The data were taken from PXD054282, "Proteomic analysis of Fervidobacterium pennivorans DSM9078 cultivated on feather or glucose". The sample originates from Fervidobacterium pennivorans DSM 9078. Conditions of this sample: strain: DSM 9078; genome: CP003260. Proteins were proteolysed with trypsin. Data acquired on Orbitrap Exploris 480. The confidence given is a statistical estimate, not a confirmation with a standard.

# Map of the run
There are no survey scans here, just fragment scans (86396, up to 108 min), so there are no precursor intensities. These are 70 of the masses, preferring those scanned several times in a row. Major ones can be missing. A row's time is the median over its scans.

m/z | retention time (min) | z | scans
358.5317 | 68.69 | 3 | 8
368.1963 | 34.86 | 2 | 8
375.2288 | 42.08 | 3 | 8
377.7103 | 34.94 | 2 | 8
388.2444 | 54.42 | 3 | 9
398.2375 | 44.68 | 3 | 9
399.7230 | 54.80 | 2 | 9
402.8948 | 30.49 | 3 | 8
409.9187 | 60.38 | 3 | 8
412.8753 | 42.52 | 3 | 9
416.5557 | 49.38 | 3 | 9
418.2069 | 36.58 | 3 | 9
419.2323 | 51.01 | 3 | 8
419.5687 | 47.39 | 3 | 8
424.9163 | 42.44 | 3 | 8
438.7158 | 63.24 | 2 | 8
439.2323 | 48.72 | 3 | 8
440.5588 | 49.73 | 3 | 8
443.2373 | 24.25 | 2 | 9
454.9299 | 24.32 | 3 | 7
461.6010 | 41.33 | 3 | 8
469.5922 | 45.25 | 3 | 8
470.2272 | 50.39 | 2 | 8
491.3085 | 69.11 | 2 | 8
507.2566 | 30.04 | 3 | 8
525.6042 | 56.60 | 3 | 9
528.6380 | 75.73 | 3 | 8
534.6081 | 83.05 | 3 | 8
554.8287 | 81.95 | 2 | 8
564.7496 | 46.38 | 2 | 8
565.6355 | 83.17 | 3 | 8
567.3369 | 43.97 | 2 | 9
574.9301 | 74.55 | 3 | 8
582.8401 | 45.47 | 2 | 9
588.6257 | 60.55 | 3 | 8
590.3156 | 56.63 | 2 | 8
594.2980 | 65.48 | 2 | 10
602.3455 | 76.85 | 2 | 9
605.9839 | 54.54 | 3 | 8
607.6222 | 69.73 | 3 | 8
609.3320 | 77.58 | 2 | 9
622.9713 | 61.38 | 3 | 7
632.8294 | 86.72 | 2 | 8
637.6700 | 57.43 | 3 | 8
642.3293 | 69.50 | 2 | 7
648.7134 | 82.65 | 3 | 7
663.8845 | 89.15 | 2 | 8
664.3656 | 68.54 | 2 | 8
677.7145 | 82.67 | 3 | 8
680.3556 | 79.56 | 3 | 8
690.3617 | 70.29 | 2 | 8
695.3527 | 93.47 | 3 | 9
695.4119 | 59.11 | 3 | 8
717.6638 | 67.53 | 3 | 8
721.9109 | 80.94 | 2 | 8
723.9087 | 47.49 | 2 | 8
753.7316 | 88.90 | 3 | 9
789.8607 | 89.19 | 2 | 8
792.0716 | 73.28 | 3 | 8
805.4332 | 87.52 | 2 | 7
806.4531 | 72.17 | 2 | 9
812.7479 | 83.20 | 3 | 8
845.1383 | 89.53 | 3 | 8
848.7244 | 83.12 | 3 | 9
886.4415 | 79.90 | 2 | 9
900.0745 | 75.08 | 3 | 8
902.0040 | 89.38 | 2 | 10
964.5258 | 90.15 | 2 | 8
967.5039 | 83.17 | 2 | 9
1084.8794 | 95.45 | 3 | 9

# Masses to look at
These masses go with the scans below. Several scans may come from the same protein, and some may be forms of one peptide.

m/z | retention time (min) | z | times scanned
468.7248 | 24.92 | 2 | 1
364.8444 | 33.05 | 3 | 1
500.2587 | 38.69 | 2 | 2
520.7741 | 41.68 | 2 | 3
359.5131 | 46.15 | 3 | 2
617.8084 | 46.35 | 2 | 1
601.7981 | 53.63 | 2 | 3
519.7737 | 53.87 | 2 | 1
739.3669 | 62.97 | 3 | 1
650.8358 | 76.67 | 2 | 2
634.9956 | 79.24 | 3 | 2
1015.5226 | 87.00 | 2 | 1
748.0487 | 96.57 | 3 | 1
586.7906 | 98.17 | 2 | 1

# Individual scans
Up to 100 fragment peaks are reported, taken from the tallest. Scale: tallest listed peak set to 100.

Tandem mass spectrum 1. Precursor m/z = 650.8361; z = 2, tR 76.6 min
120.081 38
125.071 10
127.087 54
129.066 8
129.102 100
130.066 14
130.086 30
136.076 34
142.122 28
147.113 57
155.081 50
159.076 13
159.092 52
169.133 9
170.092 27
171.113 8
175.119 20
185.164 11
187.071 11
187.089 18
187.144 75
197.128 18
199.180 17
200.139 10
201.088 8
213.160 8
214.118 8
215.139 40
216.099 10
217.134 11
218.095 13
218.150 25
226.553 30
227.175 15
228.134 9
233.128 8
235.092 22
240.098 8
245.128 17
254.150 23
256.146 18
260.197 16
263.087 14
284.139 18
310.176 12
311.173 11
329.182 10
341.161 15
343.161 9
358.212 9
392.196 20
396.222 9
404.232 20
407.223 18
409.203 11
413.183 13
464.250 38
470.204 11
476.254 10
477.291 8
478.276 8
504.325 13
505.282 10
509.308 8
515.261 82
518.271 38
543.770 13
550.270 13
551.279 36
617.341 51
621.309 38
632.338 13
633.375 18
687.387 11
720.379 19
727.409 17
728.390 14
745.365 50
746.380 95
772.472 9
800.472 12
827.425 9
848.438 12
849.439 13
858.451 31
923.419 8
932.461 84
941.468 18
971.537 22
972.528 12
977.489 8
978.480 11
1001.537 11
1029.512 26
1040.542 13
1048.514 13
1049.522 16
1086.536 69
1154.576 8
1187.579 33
Top hit: ITGPWEVNWAK, near certain, 99%
Protein: Carbohydrate ABC transporter substrate-binding protein, CUT1 family (Ferpe_1778, H9UE88)
Assigned peaks: y1-H2O at 129.10 | y6 at 746.38 | y7 at 932.46 | y8^2+ at 515.26 | a2 at 187.14 | y9 at 1086.54 | y1 at 147.11 | imm W at 159.09 | y5 at 617.34 | b2 at 215.14 | y4 at 518.27 | y10 at 1187.58 | y1-NH3 at 130.09 | y8 at 1029.51 | y2 at 218.15 | b3-H2O at 254.15 | y3 at 404.23 | b2-H2O at 197.13 | int GPW at 341.16 | y9^2+ at 543.77 | int PWE at 413.18 | int GPWE at 470.20 | y2-H2O at 200.14 | int EVN at 343.16
Another precursor seems to contribute: KYPGIQLVAEQVANFNR, charge 3, m/z 649.69; its peaks: y1 at 175.12 | y4 at 550.27 | y5 at 621.31 | y6 at 720.38 | y7 at 848.44 | y9 at 1048.51

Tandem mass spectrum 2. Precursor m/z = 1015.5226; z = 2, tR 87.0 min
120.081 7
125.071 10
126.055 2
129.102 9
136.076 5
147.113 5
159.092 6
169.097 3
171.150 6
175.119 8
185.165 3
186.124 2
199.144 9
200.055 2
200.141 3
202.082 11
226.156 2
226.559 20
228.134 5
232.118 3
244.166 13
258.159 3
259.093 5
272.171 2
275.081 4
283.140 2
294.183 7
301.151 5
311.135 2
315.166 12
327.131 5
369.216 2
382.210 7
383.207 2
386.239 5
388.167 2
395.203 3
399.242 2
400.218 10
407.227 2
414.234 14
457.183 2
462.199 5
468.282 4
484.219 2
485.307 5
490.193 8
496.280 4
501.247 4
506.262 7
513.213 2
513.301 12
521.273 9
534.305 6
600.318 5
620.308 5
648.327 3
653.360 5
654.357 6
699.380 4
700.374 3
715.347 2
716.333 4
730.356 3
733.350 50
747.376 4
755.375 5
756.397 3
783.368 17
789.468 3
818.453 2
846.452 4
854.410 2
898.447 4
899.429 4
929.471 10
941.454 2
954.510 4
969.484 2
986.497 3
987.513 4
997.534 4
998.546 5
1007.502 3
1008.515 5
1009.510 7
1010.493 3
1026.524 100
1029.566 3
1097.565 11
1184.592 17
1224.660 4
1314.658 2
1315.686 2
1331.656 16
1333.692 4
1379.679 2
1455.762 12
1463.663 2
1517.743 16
Top hit: VVSNIWFSAPPVPDNYPK, near certain, 99%
Protein: Carbohydrate ABC transporter substrate-binding protein, CUT1 family (Ferpe_1778, H9UE88)
Assigned peaks: y9 at 1026.52 | y6 at 733.35 | y11 at 1184.59 | y13 at 1517.74 | y12 at 1331.66 | int VSNI at 414.23 | y2 at 244.17 | b5 at 513.30 | int SNI at 315.17 | y10 at 1097.57 | int SN at 202.08 | y8 at 929.47 | b4 at 400.22 | b2 at 199.14 | y4 at 521.27 | y1-H2O at 129.10 | int PDNY at 490.19 | y9-NH3 at 1009.51 | b4-H2O at 382.21 | imm F at 120.08 | int PPV at 294.18 | int PPVPD at 506.26 | a2 at 171.15 | imm W at 159.09 | imm Y at 136.08 | y1 at 147.11 | int VSN at 301.15 | y9-H2O at 1008.52 | a5 at 485.31 | int PDN at 327.13 | int NI at 228.13 | int SNIW at 501.25 | b7 at 846.45 | b5-NH3 at 496.28 | b6 at 699.38 | y6-NH3 at 716.33 | int AP at 169.10 | int NI-CO at 200.14 | b9-H2O at 986.50 | y3 at 407.23 | y2-H2O at 226.16 | int VSN-H2O at 283.14 | y6-H2O at 715.35 | a7 at 818.45

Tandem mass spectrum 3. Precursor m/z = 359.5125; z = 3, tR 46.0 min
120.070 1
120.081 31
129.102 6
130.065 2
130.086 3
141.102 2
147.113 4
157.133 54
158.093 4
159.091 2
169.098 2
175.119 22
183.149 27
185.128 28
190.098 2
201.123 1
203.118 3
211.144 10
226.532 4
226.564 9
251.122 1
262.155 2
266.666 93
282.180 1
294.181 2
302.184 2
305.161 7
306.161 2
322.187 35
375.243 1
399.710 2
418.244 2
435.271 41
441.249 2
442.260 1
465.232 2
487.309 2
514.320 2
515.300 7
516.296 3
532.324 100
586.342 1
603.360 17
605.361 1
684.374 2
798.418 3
Top hit: FMNDKFFK, very likely, 90%
Protein: Carbohydrate ABC transporter substrate-binding protein, CUT1 family (Ferpe_1778, H9UE88)
Assigned peaks: imm F at 120.08 | y1-H2O at 129.10 | y1 at 147.11 | y6 at 798.42 | y1-NH3 at 130.09 | y5 at 684.37 | y6^2+ at 399.71 | y7^2+ at 465.23 | y3 at 441.25 | y2 at 294.18 | a2 at 251.12

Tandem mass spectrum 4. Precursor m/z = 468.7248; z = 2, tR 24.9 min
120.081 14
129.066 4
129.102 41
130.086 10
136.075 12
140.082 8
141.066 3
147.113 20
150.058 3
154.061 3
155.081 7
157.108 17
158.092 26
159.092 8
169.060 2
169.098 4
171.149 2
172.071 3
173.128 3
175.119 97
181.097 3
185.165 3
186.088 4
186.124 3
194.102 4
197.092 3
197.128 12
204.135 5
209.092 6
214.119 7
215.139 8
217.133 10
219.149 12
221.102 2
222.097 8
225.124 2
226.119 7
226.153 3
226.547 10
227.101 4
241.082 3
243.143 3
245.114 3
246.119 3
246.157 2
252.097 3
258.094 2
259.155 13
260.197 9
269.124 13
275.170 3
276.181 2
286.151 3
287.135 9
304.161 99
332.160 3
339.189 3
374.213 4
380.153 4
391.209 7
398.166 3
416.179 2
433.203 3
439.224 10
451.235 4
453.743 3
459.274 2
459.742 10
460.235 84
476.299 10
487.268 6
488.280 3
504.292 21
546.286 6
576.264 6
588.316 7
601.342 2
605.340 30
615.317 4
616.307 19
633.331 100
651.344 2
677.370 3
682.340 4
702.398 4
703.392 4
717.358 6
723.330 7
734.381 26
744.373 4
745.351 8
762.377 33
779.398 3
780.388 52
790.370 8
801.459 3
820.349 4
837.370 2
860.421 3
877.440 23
Top hit: VNFGDEAGK, very likely, 90%
Protein: Carbohydrate ABC transporter substrate-binding protein, CUT1 family (Ferpe_1778, H9UE88)
Assigned peaks: y1-H2O at 129.10 | y1 at 147.11 | imm F at 120.08 | y1-NH3 at 130.09 | y7 at 723.33 | b2 at 214.12 | y6 at 576.26 | y2 at 204.14 | y8-NH3 at 820.35 | y3 at 275.17 | a2 at 186.12 | b2-NH3 at 197.09 | y8 at 837.37

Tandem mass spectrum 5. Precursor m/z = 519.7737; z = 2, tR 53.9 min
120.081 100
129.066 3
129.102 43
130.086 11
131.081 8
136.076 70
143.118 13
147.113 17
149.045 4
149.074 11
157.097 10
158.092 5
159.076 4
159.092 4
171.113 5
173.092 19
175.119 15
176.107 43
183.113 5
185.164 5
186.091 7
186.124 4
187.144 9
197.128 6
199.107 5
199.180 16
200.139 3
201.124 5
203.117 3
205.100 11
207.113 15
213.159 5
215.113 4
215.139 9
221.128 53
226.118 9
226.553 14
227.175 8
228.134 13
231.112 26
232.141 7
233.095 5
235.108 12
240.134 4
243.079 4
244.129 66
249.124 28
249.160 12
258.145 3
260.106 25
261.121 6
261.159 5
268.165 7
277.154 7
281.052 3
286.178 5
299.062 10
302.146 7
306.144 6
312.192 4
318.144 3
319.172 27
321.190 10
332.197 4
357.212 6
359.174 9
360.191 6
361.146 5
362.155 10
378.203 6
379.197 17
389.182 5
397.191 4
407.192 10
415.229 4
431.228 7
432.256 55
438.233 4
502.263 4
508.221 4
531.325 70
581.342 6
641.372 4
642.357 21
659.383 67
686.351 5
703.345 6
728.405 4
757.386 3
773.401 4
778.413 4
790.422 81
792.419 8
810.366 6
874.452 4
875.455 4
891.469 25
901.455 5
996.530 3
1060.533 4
Top hit: FTMQVISGR, near certain, 99%
Protein: Carbohydrate ABC transporter substrate-binding protein, CUT1 family (Ferpe_1778, H9UE88)
Assigned peaks: imm F at 120.08 | y7 at 790.42 | y5 at 531.33 | y6 at 659.38 | y4 at 432.26 | a2 at 221.13 | b2 at 249.12 | y3 at 319.17 | b2-H2O at 231.11 | int MQ at 260.11 | y8 at 891.47 | y6-NH3 at 642.36 | y1 at 175.12 | int QV at 228.13 | int TM-CO at 205.10 | y6-H2O^2+ at 321.19 | b3-H2O at 362.16 | int MQV at 359.17 | y3-NH3 at 302.15 | y2 at 232.14 | b6-NH3 at 703.35 | int VISG at 357.21 | int VI-CO at 185.16 | int VI at 213.16 | int TM at 233.10 | y1-NH3 at 158.09 | int IS at 201.12 | int IS-H2O at 183.11 | int ISG-H2O at 240.13 | y6-H2O at 641.37 | y8-NH3 isotope at 875.46 | y8-NH3 at 874.45 | y7-NH3 at 773.40 | y4-NH3 at 415.23 | y2-NH3 at 215.11 | b4 at 508.22 | int ISG at 258.15 | int QV-CO at 200.14

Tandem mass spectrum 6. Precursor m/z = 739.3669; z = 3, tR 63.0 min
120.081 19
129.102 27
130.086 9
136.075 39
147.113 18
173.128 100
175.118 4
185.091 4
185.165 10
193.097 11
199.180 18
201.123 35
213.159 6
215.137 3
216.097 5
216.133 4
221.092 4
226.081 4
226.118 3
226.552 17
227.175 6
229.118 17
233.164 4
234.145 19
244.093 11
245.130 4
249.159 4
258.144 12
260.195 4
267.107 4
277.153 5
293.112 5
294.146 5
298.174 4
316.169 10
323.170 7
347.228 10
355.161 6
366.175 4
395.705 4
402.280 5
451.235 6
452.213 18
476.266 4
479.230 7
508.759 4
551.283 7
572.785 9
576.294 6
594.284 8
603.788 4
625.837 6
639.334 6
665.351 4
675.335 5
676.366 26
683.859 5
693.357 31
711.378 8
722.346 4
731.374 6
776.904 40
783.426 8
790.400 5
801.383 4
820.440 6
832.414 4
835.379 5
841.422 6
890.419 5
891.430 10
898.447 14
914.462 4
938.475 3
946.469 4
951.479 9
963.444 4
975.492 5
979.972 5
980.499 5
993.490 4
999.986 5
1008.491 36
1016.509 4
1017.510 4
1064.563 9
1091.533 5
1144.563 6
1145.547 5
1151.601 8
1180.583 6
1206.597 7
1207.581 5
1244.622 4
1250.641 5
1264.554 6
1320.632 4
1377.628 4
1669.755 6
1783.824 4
Top hit: SLGYNEPPRTYGEIYELSK, near certain, 99%
Protein: Carbohydrate ABC transporter substrate-binding protein, CUT1 family (Ferpe_1778, H9UE88)
Assigned peaks: a2 at 173.13 | y13^2+ at 776.90 | imm Y at 136.08 | y17^2+ at 1008.49 | b2 at 201.12 | y1-H2O at 129.10 | y2 at 234.15 | y1 at 147.11 | y15^2+ at 898.45 | b3 at 258.14 | y3 at 347.23 | y1-NH3 at 130.09 | y9^2+ at 551.28 | y14^2+ at 841.42 | y5 at 639.33 | y16^2+ at 979.97 | y17-NH3^2+ at 999.99 | y2-H2O at 216.13 | y14-H2O^2+ at 832.41 | y4 at 476.27 | y8 at 938.48

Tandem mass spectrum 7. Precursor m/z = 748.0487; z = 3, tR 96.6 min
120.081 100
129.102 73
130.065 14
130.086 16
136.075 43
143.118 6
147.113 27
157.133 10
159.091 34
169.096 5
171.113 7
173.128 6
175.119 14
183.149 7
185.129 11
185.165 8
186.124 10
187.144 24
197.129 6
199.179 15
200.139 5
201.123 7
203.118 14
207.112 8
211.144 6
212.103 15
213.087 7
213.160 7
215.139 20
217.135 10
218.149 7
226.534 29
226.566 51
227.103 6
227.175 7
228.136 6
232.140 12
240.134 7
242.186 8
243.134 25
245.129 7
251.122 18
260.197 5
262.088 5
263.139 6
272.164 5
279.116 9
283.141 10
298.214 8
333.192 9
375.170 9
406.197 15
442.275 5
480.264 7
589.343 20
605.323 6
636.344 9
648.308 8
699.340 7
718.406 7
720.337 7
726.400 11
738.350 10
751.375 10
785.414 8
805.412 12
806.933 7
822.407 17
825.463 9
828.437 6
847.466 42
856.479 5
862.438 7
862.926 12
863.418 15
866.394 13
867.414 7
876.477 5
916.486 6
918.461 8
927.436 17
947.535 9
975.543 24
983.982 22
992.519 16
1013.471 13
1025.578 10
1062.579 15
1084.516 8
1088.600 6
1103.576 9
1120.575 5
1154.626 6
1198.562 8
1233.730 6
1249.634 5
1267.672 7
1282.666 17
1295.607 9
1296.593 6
Top hit: VKLTFWTAPNAFQEEFWK, near certain, 98%
Protein: Carbohydrate ABC transporter substrate-binding protein, CUT1 family (Ferpe_1778, H9UE88)
Assigned peaks: imm F at 120.08 | y1-H2O at 129.10 | imm W at 159.09 | y1 at 147.11 | y1-NH3 at 130.09 | y6 at 866.39 | y7 at 1013.47 | y5 at 738.35 | int APN at 283.14 | y10 at 1295.61 | y2 at 333.19 | b8 at 947.54 | y8 at 1084.52 | y10^2+ at 648.31 | y9 at 1198.56 | y3 at 480.26 | y5-H2O at 720.34 | b2-NH3 at 211.14

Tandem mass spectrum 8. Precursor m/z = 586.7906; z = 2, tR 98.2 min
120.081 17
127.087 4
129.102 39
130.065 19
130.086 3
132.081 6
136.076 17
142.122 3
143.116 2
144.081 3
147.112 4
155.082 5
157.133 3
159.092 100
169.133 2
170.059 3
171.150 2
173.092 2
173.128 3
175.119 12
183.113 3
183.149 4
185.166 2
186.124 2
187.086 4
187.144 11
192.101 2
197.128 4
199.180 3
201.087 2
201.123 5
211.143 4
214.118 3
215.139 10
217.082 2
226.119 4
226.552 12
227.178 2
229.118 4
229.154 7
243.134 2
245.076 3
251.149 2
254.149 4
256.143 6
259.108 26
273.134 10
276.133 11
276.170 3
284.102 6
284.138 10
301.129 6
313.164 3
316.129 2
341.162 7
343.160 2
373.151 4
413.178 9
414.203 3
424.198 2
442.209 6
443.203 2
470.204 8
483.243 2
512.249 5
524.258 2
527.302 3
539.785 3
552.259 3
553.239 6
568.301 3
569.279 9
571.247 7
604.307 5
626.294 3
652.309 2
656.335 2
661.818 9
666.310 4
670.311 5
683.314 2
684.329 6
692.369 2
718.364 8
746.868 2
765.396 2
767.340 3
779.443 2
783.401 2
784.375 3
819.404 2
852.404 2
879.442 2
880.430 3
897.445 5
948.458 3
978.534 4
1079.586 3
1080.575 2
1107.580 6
Top hit: ITGPWEVNWA, likely, 65%
Protein: Carbohydrate ABC transporter substrate-binding protein, CUT1 family (Ferpe_1778, H9UE88), if the peptide is right
Assigned peaks: imm W at 159.09 | a2 at 187.14 | y2 at 276.13 | b2 at 215.14 | int PWE at 413.18 | int GPWE at 470.20 | int GPW at 341.16 | int TGPW at 442.21 | b6 at 684.33 | b8 at 897.45 | int PWEV at 512.25 | b2-H2O at 197.13 | y3-NH3 at 373.15 | b3-H2O at 254.15 | int PWEVN at 626.29 | a6 at 656.34 | b7 at 783.40 | int EVN at 343.16 | b7-H2O at 765.40 | b8-H2O at 879.44

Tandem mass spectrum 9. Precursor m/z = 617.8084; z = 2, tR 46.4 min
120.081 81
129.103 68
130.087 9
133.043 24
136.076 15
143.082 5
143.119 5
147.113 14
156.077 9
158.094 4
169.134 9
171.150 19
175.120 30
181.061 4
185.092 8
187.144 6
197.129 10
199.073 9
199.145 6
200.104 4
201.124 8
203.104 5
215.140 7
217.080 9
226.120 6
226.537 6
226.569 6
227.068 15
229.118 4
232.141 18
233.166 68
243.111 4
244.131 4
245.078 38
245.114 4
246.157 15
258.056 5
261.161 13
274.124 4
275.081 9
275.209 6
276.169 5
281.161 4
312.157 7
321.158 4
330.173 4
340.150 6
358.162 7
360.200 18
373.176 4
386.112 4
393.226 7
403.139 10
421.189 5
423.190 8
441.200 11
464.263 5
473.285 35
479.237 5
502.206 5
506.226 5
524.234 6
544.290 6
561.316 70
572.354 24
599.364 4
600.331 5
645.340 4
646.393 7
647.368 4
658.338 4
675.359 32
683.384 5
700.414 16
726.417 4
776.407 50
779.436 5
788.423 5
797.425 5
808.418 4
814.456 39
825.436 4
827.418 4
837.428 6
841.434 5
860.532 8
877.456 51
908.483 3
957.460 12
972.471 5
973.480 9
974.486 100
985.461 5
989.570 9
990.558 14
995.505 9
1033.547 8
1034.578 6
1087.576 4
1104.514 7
Top hit: EDLTTNPAFAR, near certain, 99%
Protein: Carbohydrate ABC transporter substrate-binding protein, CUT1 family (Ferpe_1778, H9UE88)
Assigned peaks: imm F at 120.08 | y5 at 561.32 | y8 at 877.46 | y7 at 776.41 | b2 at 245.08 | y6 at 675.36 | y1 at 175.12 | b2-H2O at 227.07 | y2 at 246.16 | b4-H2O at 441.20 | a2 at 217.08 | b3 at 358.16 | y3 at 393.23 | y5-NH3 at 544.29 | b3-H2O at 340.15 | y4 at 464.26 | y1-NH3 at 158.09 | y5^2+ at 281.16 | y6-NH3 at 658.34

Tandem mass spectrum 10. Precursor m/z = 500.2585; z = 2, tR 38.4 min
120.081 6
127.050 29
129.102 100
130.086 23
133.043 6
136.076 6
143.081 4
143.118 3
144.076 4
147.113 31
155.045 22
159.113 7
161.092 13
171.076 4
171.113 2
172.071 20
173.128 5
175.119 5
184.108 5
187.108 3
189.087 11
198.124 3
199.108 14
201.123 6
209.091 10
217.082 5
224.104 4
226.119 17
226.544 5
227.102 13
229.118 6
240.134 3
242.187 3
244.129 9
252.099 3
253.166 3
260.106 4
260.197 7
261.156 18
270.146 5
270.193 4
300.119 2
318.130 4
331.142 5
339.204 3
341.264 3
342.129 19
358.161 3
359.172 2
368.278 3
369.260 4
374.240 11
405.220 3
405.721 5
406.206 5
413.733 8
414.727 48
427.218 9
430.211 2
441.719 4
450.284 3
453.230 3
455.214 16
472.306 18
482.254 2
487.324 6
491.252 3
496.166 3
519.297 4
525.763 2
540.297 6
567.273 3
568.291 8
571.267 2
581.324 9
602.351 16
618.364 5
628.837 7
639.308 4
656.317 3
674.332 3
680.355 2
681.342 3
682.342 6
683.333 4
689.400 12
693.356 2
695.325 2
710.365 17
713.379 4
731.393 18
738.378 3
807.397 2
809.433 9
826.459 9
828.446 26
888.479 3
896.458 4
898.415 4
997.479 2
Top hit: GNPEDILNK, near certain, 99%
Protein: Carbohydrate ABC transporter substrate-binding protein, CUT1 family (Ferpe_1778, H9UE88)
Assigned peaks: y1-H2O at 129.10 | y7^2+ at 414.73 | y1 at 147.11 | y7 at 828.45 | y1-NH3 at 130.09 | b2-NH3 at 155.05 | b2 at 172.07 | int PED at 342.13 | y6 at 731.39 | y2 at 261.16 | int PEDI at 455.21 | y5 at 602.35 | y3 at 374.24 | y2-NH3 at 244.13 | y4 at 487.32 | int PEDILN at 682.34 | y7-H2O^2+ at 405.72 | y6-H2O at 713.38 | a2 at 144.08 | b3-NH3 at 252.10 | p-H2O^2+ at 491.25 | b5-NH3 at 496.17 | int EDI at 358.16
Another precursor seems to contribute: DKTDTLHAVC[Carbamidomethyl]VLK, charge 3, m/z 500.60; its peaks: y2 at 260.20 | y4 at 519.30 | y5 at 618.36 | b6 at 674.33 | y6 at 689.40 | y7 at 826.46

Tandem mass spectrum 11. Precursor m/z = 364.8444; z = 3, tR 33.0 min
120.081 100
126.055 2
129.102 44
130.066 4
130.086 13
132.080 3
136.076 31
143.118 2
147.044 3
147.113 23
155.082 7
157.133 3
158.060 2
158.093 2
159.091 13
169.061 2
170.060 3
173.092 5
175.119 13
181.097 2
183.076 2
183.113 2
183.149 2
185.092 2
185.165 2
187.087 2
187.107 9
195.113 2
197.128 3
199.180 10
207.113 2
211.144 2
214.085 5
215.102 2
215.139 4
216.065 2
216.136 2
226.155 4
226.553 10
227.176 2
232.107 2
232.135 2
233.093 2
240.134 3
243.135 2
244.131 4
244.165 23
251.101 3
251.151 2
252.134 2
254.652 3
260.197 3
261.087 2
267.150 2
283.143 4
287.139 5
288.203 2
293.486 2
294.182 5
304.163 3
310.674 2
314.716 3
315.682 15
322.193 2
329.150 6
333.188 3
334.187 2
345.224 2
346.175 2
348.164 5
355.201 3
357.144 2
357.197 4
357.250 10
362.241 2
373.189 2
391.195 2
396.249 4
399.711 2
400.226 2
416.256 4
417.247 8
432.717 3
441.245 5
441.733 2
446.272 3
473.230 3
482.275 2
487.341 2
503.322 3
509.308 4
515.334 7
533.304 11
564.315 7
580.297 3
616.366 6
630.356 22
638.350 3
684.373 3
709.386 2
Against scan 3, this peptide measures about 16.00 Da heavier. Recurring here: scan 3's y1, y2, y5 and y6^2+. Shifted by that mass, divided by the ion's charge: that scan's y7^2+ to 473.23.
Top hit: FM[Oxidation]NDKFFK, near certain, 99%
Protein: Carbohydrate ABC transporter substrate-binding protein, CUT1 family (Ferpe_1778, H9UE88)
Assigned peaks: imm F at 120.08 | y1-H2O at 129.10 | y1 at 147.11 | y1-NH3 at 130.09 | y2 at 294.18 | y5 at 684.37 | y7^2+ at 473.23 | y6^2+ at 399.71 | y6-NH3^2+ at 391.20

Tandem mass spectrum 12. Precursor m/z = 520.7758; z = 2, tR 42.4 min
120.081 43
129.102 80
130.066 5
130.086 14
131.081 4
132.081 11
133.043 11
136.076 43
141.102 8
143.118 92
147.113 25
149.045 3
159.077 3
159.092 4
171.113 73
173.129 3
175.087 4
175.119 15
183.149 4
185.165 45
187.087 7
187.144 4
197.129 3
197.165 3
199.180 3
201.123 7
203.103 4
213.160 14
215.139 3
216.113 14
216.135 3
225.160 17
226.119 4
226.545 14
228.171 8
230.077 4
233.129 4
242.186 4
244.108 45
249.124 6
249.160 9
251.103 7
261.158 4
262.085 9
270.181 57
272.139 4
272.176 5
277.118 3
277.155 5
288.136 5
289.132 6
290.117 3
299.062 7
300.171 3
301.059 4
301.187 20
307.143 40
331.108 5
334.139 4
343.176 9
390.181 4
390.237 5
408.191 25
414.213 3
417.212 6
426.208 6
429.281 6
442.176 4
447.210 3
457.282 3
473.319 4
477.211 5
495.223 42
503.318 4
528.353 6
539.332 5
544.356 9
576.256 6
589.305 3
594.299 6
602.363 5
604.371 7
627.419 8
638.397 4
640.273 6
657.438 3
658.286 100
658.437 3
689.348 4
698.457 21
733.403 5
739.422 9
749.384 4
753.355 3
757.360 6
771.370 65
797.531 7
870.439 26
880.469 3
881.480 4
Top hit: GLVIYSTC[Carbamidomethyl]K, near certain, 99%
Protein: Carbohydrate ABC transporter substrate-binding protein, CUT1 family (Ferpe_1778, H9UE88)
Assigned peaks: y5 at 658.29 | a2 at 143.12 | y1-H2O at 129.10 | b2 at 171.11 | y6 at 771.37 | b3 at 270.18 | int LV-CO at 185.17 | imm Y at 136.08 | y4 at 495.22 | y2 at 307.14 | y7 at 870.44 | y3 at 408.19 | y1 at 147.11 | y1-NH3 at 130.09 | int LV at 213.16 | imm C(cam) at 133.04 | int IY-CO at 249.16 | int TC[Carbamidomethyl] at 262.09 | int YS at 251.10 | y5-H2O at 640.27 | y2-H2O at 289.13 | y4-H2O at 477.21 | int IY at 277.16 | y3-H2O at 390.18 | a3 at 242.19 | y6-H2O at 753.36 | y2-NH3 at 290.12
Another precursor seems to contribute: RPGDPAYLIADNEK, charge 3, m/z 520.27; its peaks: b4 at 426.21 | b6 at 594.30 | y6 at 689.35 | b7 at 757.36

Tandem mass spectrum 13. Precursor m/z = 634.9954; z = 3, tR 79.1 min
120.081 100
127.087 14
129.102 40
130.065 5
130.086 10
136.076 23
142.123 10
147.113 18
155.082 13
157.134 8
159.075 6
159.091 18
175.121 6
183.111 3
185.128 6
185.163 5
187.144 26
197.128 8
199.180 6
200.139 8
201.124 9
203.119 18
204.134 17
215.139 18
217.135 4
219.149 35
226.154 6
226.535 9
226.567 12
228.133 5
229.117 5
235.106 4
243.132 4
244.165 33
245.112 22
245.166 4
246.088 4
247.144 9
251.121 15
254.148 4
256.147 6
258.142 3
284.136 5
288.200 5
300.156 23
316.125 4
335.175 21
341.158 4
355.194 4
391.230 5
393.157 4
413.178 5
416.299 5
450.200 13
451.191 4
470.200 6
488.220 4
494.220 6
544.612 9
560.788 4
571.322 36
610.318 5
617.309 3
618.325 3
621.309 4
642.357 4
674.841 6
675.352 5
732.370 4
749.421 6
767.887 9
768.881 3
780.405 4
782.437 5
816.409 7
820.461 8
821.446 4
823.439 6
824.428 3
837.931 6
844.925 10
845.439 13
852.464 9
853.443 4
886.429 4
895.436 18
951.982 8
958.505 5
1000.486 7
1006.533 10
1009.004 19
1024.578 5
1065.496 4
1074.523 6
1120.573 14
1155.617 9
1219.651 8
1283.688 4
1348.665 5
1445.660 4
Compared with scan 1, the neutral mass is about 602.31 Da heavier. The peaks in common include scan 1's b2 and y1. Moved by the same mass: scan 1's y2 to 820.46 (y7 here), y3 to 1006.53 (y8 here), y4 to 1120.57 (y9 here), y5 to 1219.65 (y10 here), y6 to 1348.67 (y11 here).
Top hit: ITGPWEVNWAKETFPK, near certain, 99%
Protein: Carbohydrate ABC transporter substrate-binding protein, CUT1 family (Ferpe_1778, H9UE88)
Assigned peaks: imm F at 120.08 | y1-H2O at 129.10 | y2 at 244.17 | a2 at 187.14 | b2 at 215.14 | y1 at 147.11 | imm W at 159.09 | y15^2+ at 895.44 | y9 at 1120.57 | y14^2+ at 844.93 | y8 at 1006.53 | y1-NH3 at 130.09 | y13^3+ at 544.61 | y12^2+ at 767.89 | y10 at 1219.65 | y7 at 820.46 | b2-H2O at 197.13 | p^2+ at 951.98 | y13^2+ at 816.41 | y11^2+ at 674.84 | y2-H2O at 226.15 | int GPWE at 470.20 | y6 at 749.42 | int PWE at 413.18 | y10^2+ at 610.32 | y11 at 1348.67 | y3 at 391.23 | y15-H2O^2+ at 886.43 | b3-H2O at 254.15 | int GPW at 341.16 | y9^2+ at 560.79 | b9-H2O at 1065.50

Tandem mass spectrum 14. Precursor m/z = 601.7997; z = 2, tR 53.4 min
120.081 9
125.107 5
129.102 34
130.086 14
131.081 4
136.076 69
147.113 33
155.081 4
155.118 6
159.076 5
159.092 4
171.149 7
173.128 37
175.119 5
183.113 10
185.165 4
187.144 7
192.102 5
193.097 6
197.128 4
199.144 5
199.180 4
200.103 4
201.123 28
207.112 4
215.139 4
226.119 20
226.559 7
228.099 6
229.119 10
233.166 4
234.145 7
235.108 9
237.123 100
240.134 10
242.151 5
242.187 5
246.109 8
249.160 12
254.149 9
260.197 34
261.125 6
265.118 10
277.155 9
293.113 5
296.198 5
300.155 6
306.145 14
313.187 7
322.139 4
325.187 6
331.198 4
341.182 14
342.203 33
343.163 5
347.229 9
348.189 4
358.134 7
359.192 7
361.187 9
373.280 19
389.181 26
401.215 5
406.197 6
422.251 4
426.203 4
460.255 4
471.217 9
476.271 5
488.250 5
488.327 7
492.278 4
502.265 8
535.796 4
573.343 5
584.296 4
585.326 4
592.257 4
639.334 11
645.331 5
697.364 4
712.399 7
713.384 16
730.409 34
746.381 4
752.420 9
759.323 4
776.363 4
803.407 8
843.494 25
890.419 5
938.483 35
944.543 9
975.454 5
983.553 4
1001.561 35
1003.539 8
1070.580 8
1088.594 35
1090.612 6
Compared with scan 6, the neutral mass is about 1013.49 Da lighter. Recurring here: that scan's y1, y2, y3, y4, y5 and y8.
Top hit: TYGEIYELSK, near certain, 99%
Protein: Carbohydrate ABC transporter substrate-binding protein, CUT1 family (Ferpe_1778, H9UE88)
Assigned peaks: a2 at 237.12 | imm Y at 136.08 | y8 at 938.48 | y1-H2O at 129.10 | y1 at 147.11 | y1-NH3 at 130.09 | y5 at 639.33 | b2 at 265.12 | y3 at 347.23 | y6 at 752.42 | y2 at 234.15 | int GEI at 300.16 | int EIY at 406.20 | y4 at 476.27 | b3 at 322.14
Another precursor seems to contribute: LSGTIQNDILK, charge 2, m/z 601.34; its peaks: b2 at 201.12 | y2 at 260.20 | b4 at 359.19 | y3 at 373.28 | y6 at 730.41 | y7 at 843.49 | y8 at 944.54 | y9 at 1001.56 | y10 at 1088.59

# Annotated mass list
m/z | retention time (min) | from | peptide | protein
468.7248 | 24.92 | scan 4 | VNFGDEAGK | Carbohydrate ABC transporter substrate-binding protein, CUT1 family (H9UE88)
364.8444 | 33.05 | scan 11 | FM[Oxidation]NDKFFK | Carbohydrate ABC transporter substrate-binding protein, CUT1 family (H9UE88)
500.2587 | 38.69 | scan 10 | GNPEDILNK | Carbohydrate ABC transporter substrate-binding protein, CUT1 family (H9UE88)
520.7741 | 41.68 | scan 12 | GLVIYSTC[Carbamidomethyl]K | Carbohydrate ABC transporter substrate-binding protein, CUT1 family (H9UE88)
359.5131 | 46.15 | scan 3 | FMNDKFFK | Carbohydrate ABC transporter substrate-binding protein, CUT1 family (H9UE88)
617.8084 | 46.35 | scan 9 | EDLTTNPAFAR | Carbohydrate ABC transporter substrate-binding protein, CUT1 family (H9UE88)
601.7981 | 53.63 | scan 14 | TYGEIYELSK | Carbohydrate ABC transporter substrate-binding protein, CUT1 family (H9UE88)
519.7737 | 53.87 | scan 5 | FTMQVISGR | Carbohydrate ABC transporter substrate-binding protein, CUT1 family (H9UE88)
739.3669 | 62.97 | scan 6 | SLGYNEPPRTYGEIYELSK | Carbohydrate ABC transporter substrate-binding protein, CUT1 family (H9UE88)
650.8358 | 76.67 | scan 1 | ITGPWEVNWAK | Carbohydrate ABC transporter substrate-binding protein, CUT1 family (H9UE88)
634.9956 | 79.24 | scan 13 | ITGPWEVNWAKETFPK | Carbohydrate ABC transporter substrate-binding protein, CUT1 family (H9UE88)
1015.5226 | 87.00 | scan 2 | VVSNIWFSAPPVPDNYPK | Carbohydrate ABC transporter substrate-binding protein, CUT1 family (H9UE88)
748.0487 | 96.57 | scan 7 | VKLTFWTAPNAFQEEFWK | Carbohydrate ABC transporter substrate-binding protein, CUT1 family (H9UE88)
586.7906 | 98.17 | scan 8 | ITGPWEVNWA (uncertain) | Carbohydrate ABC transporter substrate-binding protein, CUT1 family (H9UE88), if the peptide is right

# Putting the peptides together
- Scans 1, 2, 3, 4, 5, 6, 7, 9, 10, 11, 12, 13 and 14: 12 peptides of Carbohydrate ABC transporter substrate-binding protein, CUT1 family (Ferpe_1778, H9UE88). These scans cover residues 20-37, 150-168, 177-185, 215-223, 256-289, 301-309, 342-360 and 398-406 of its 416 residues. Scan 8 may belong here too.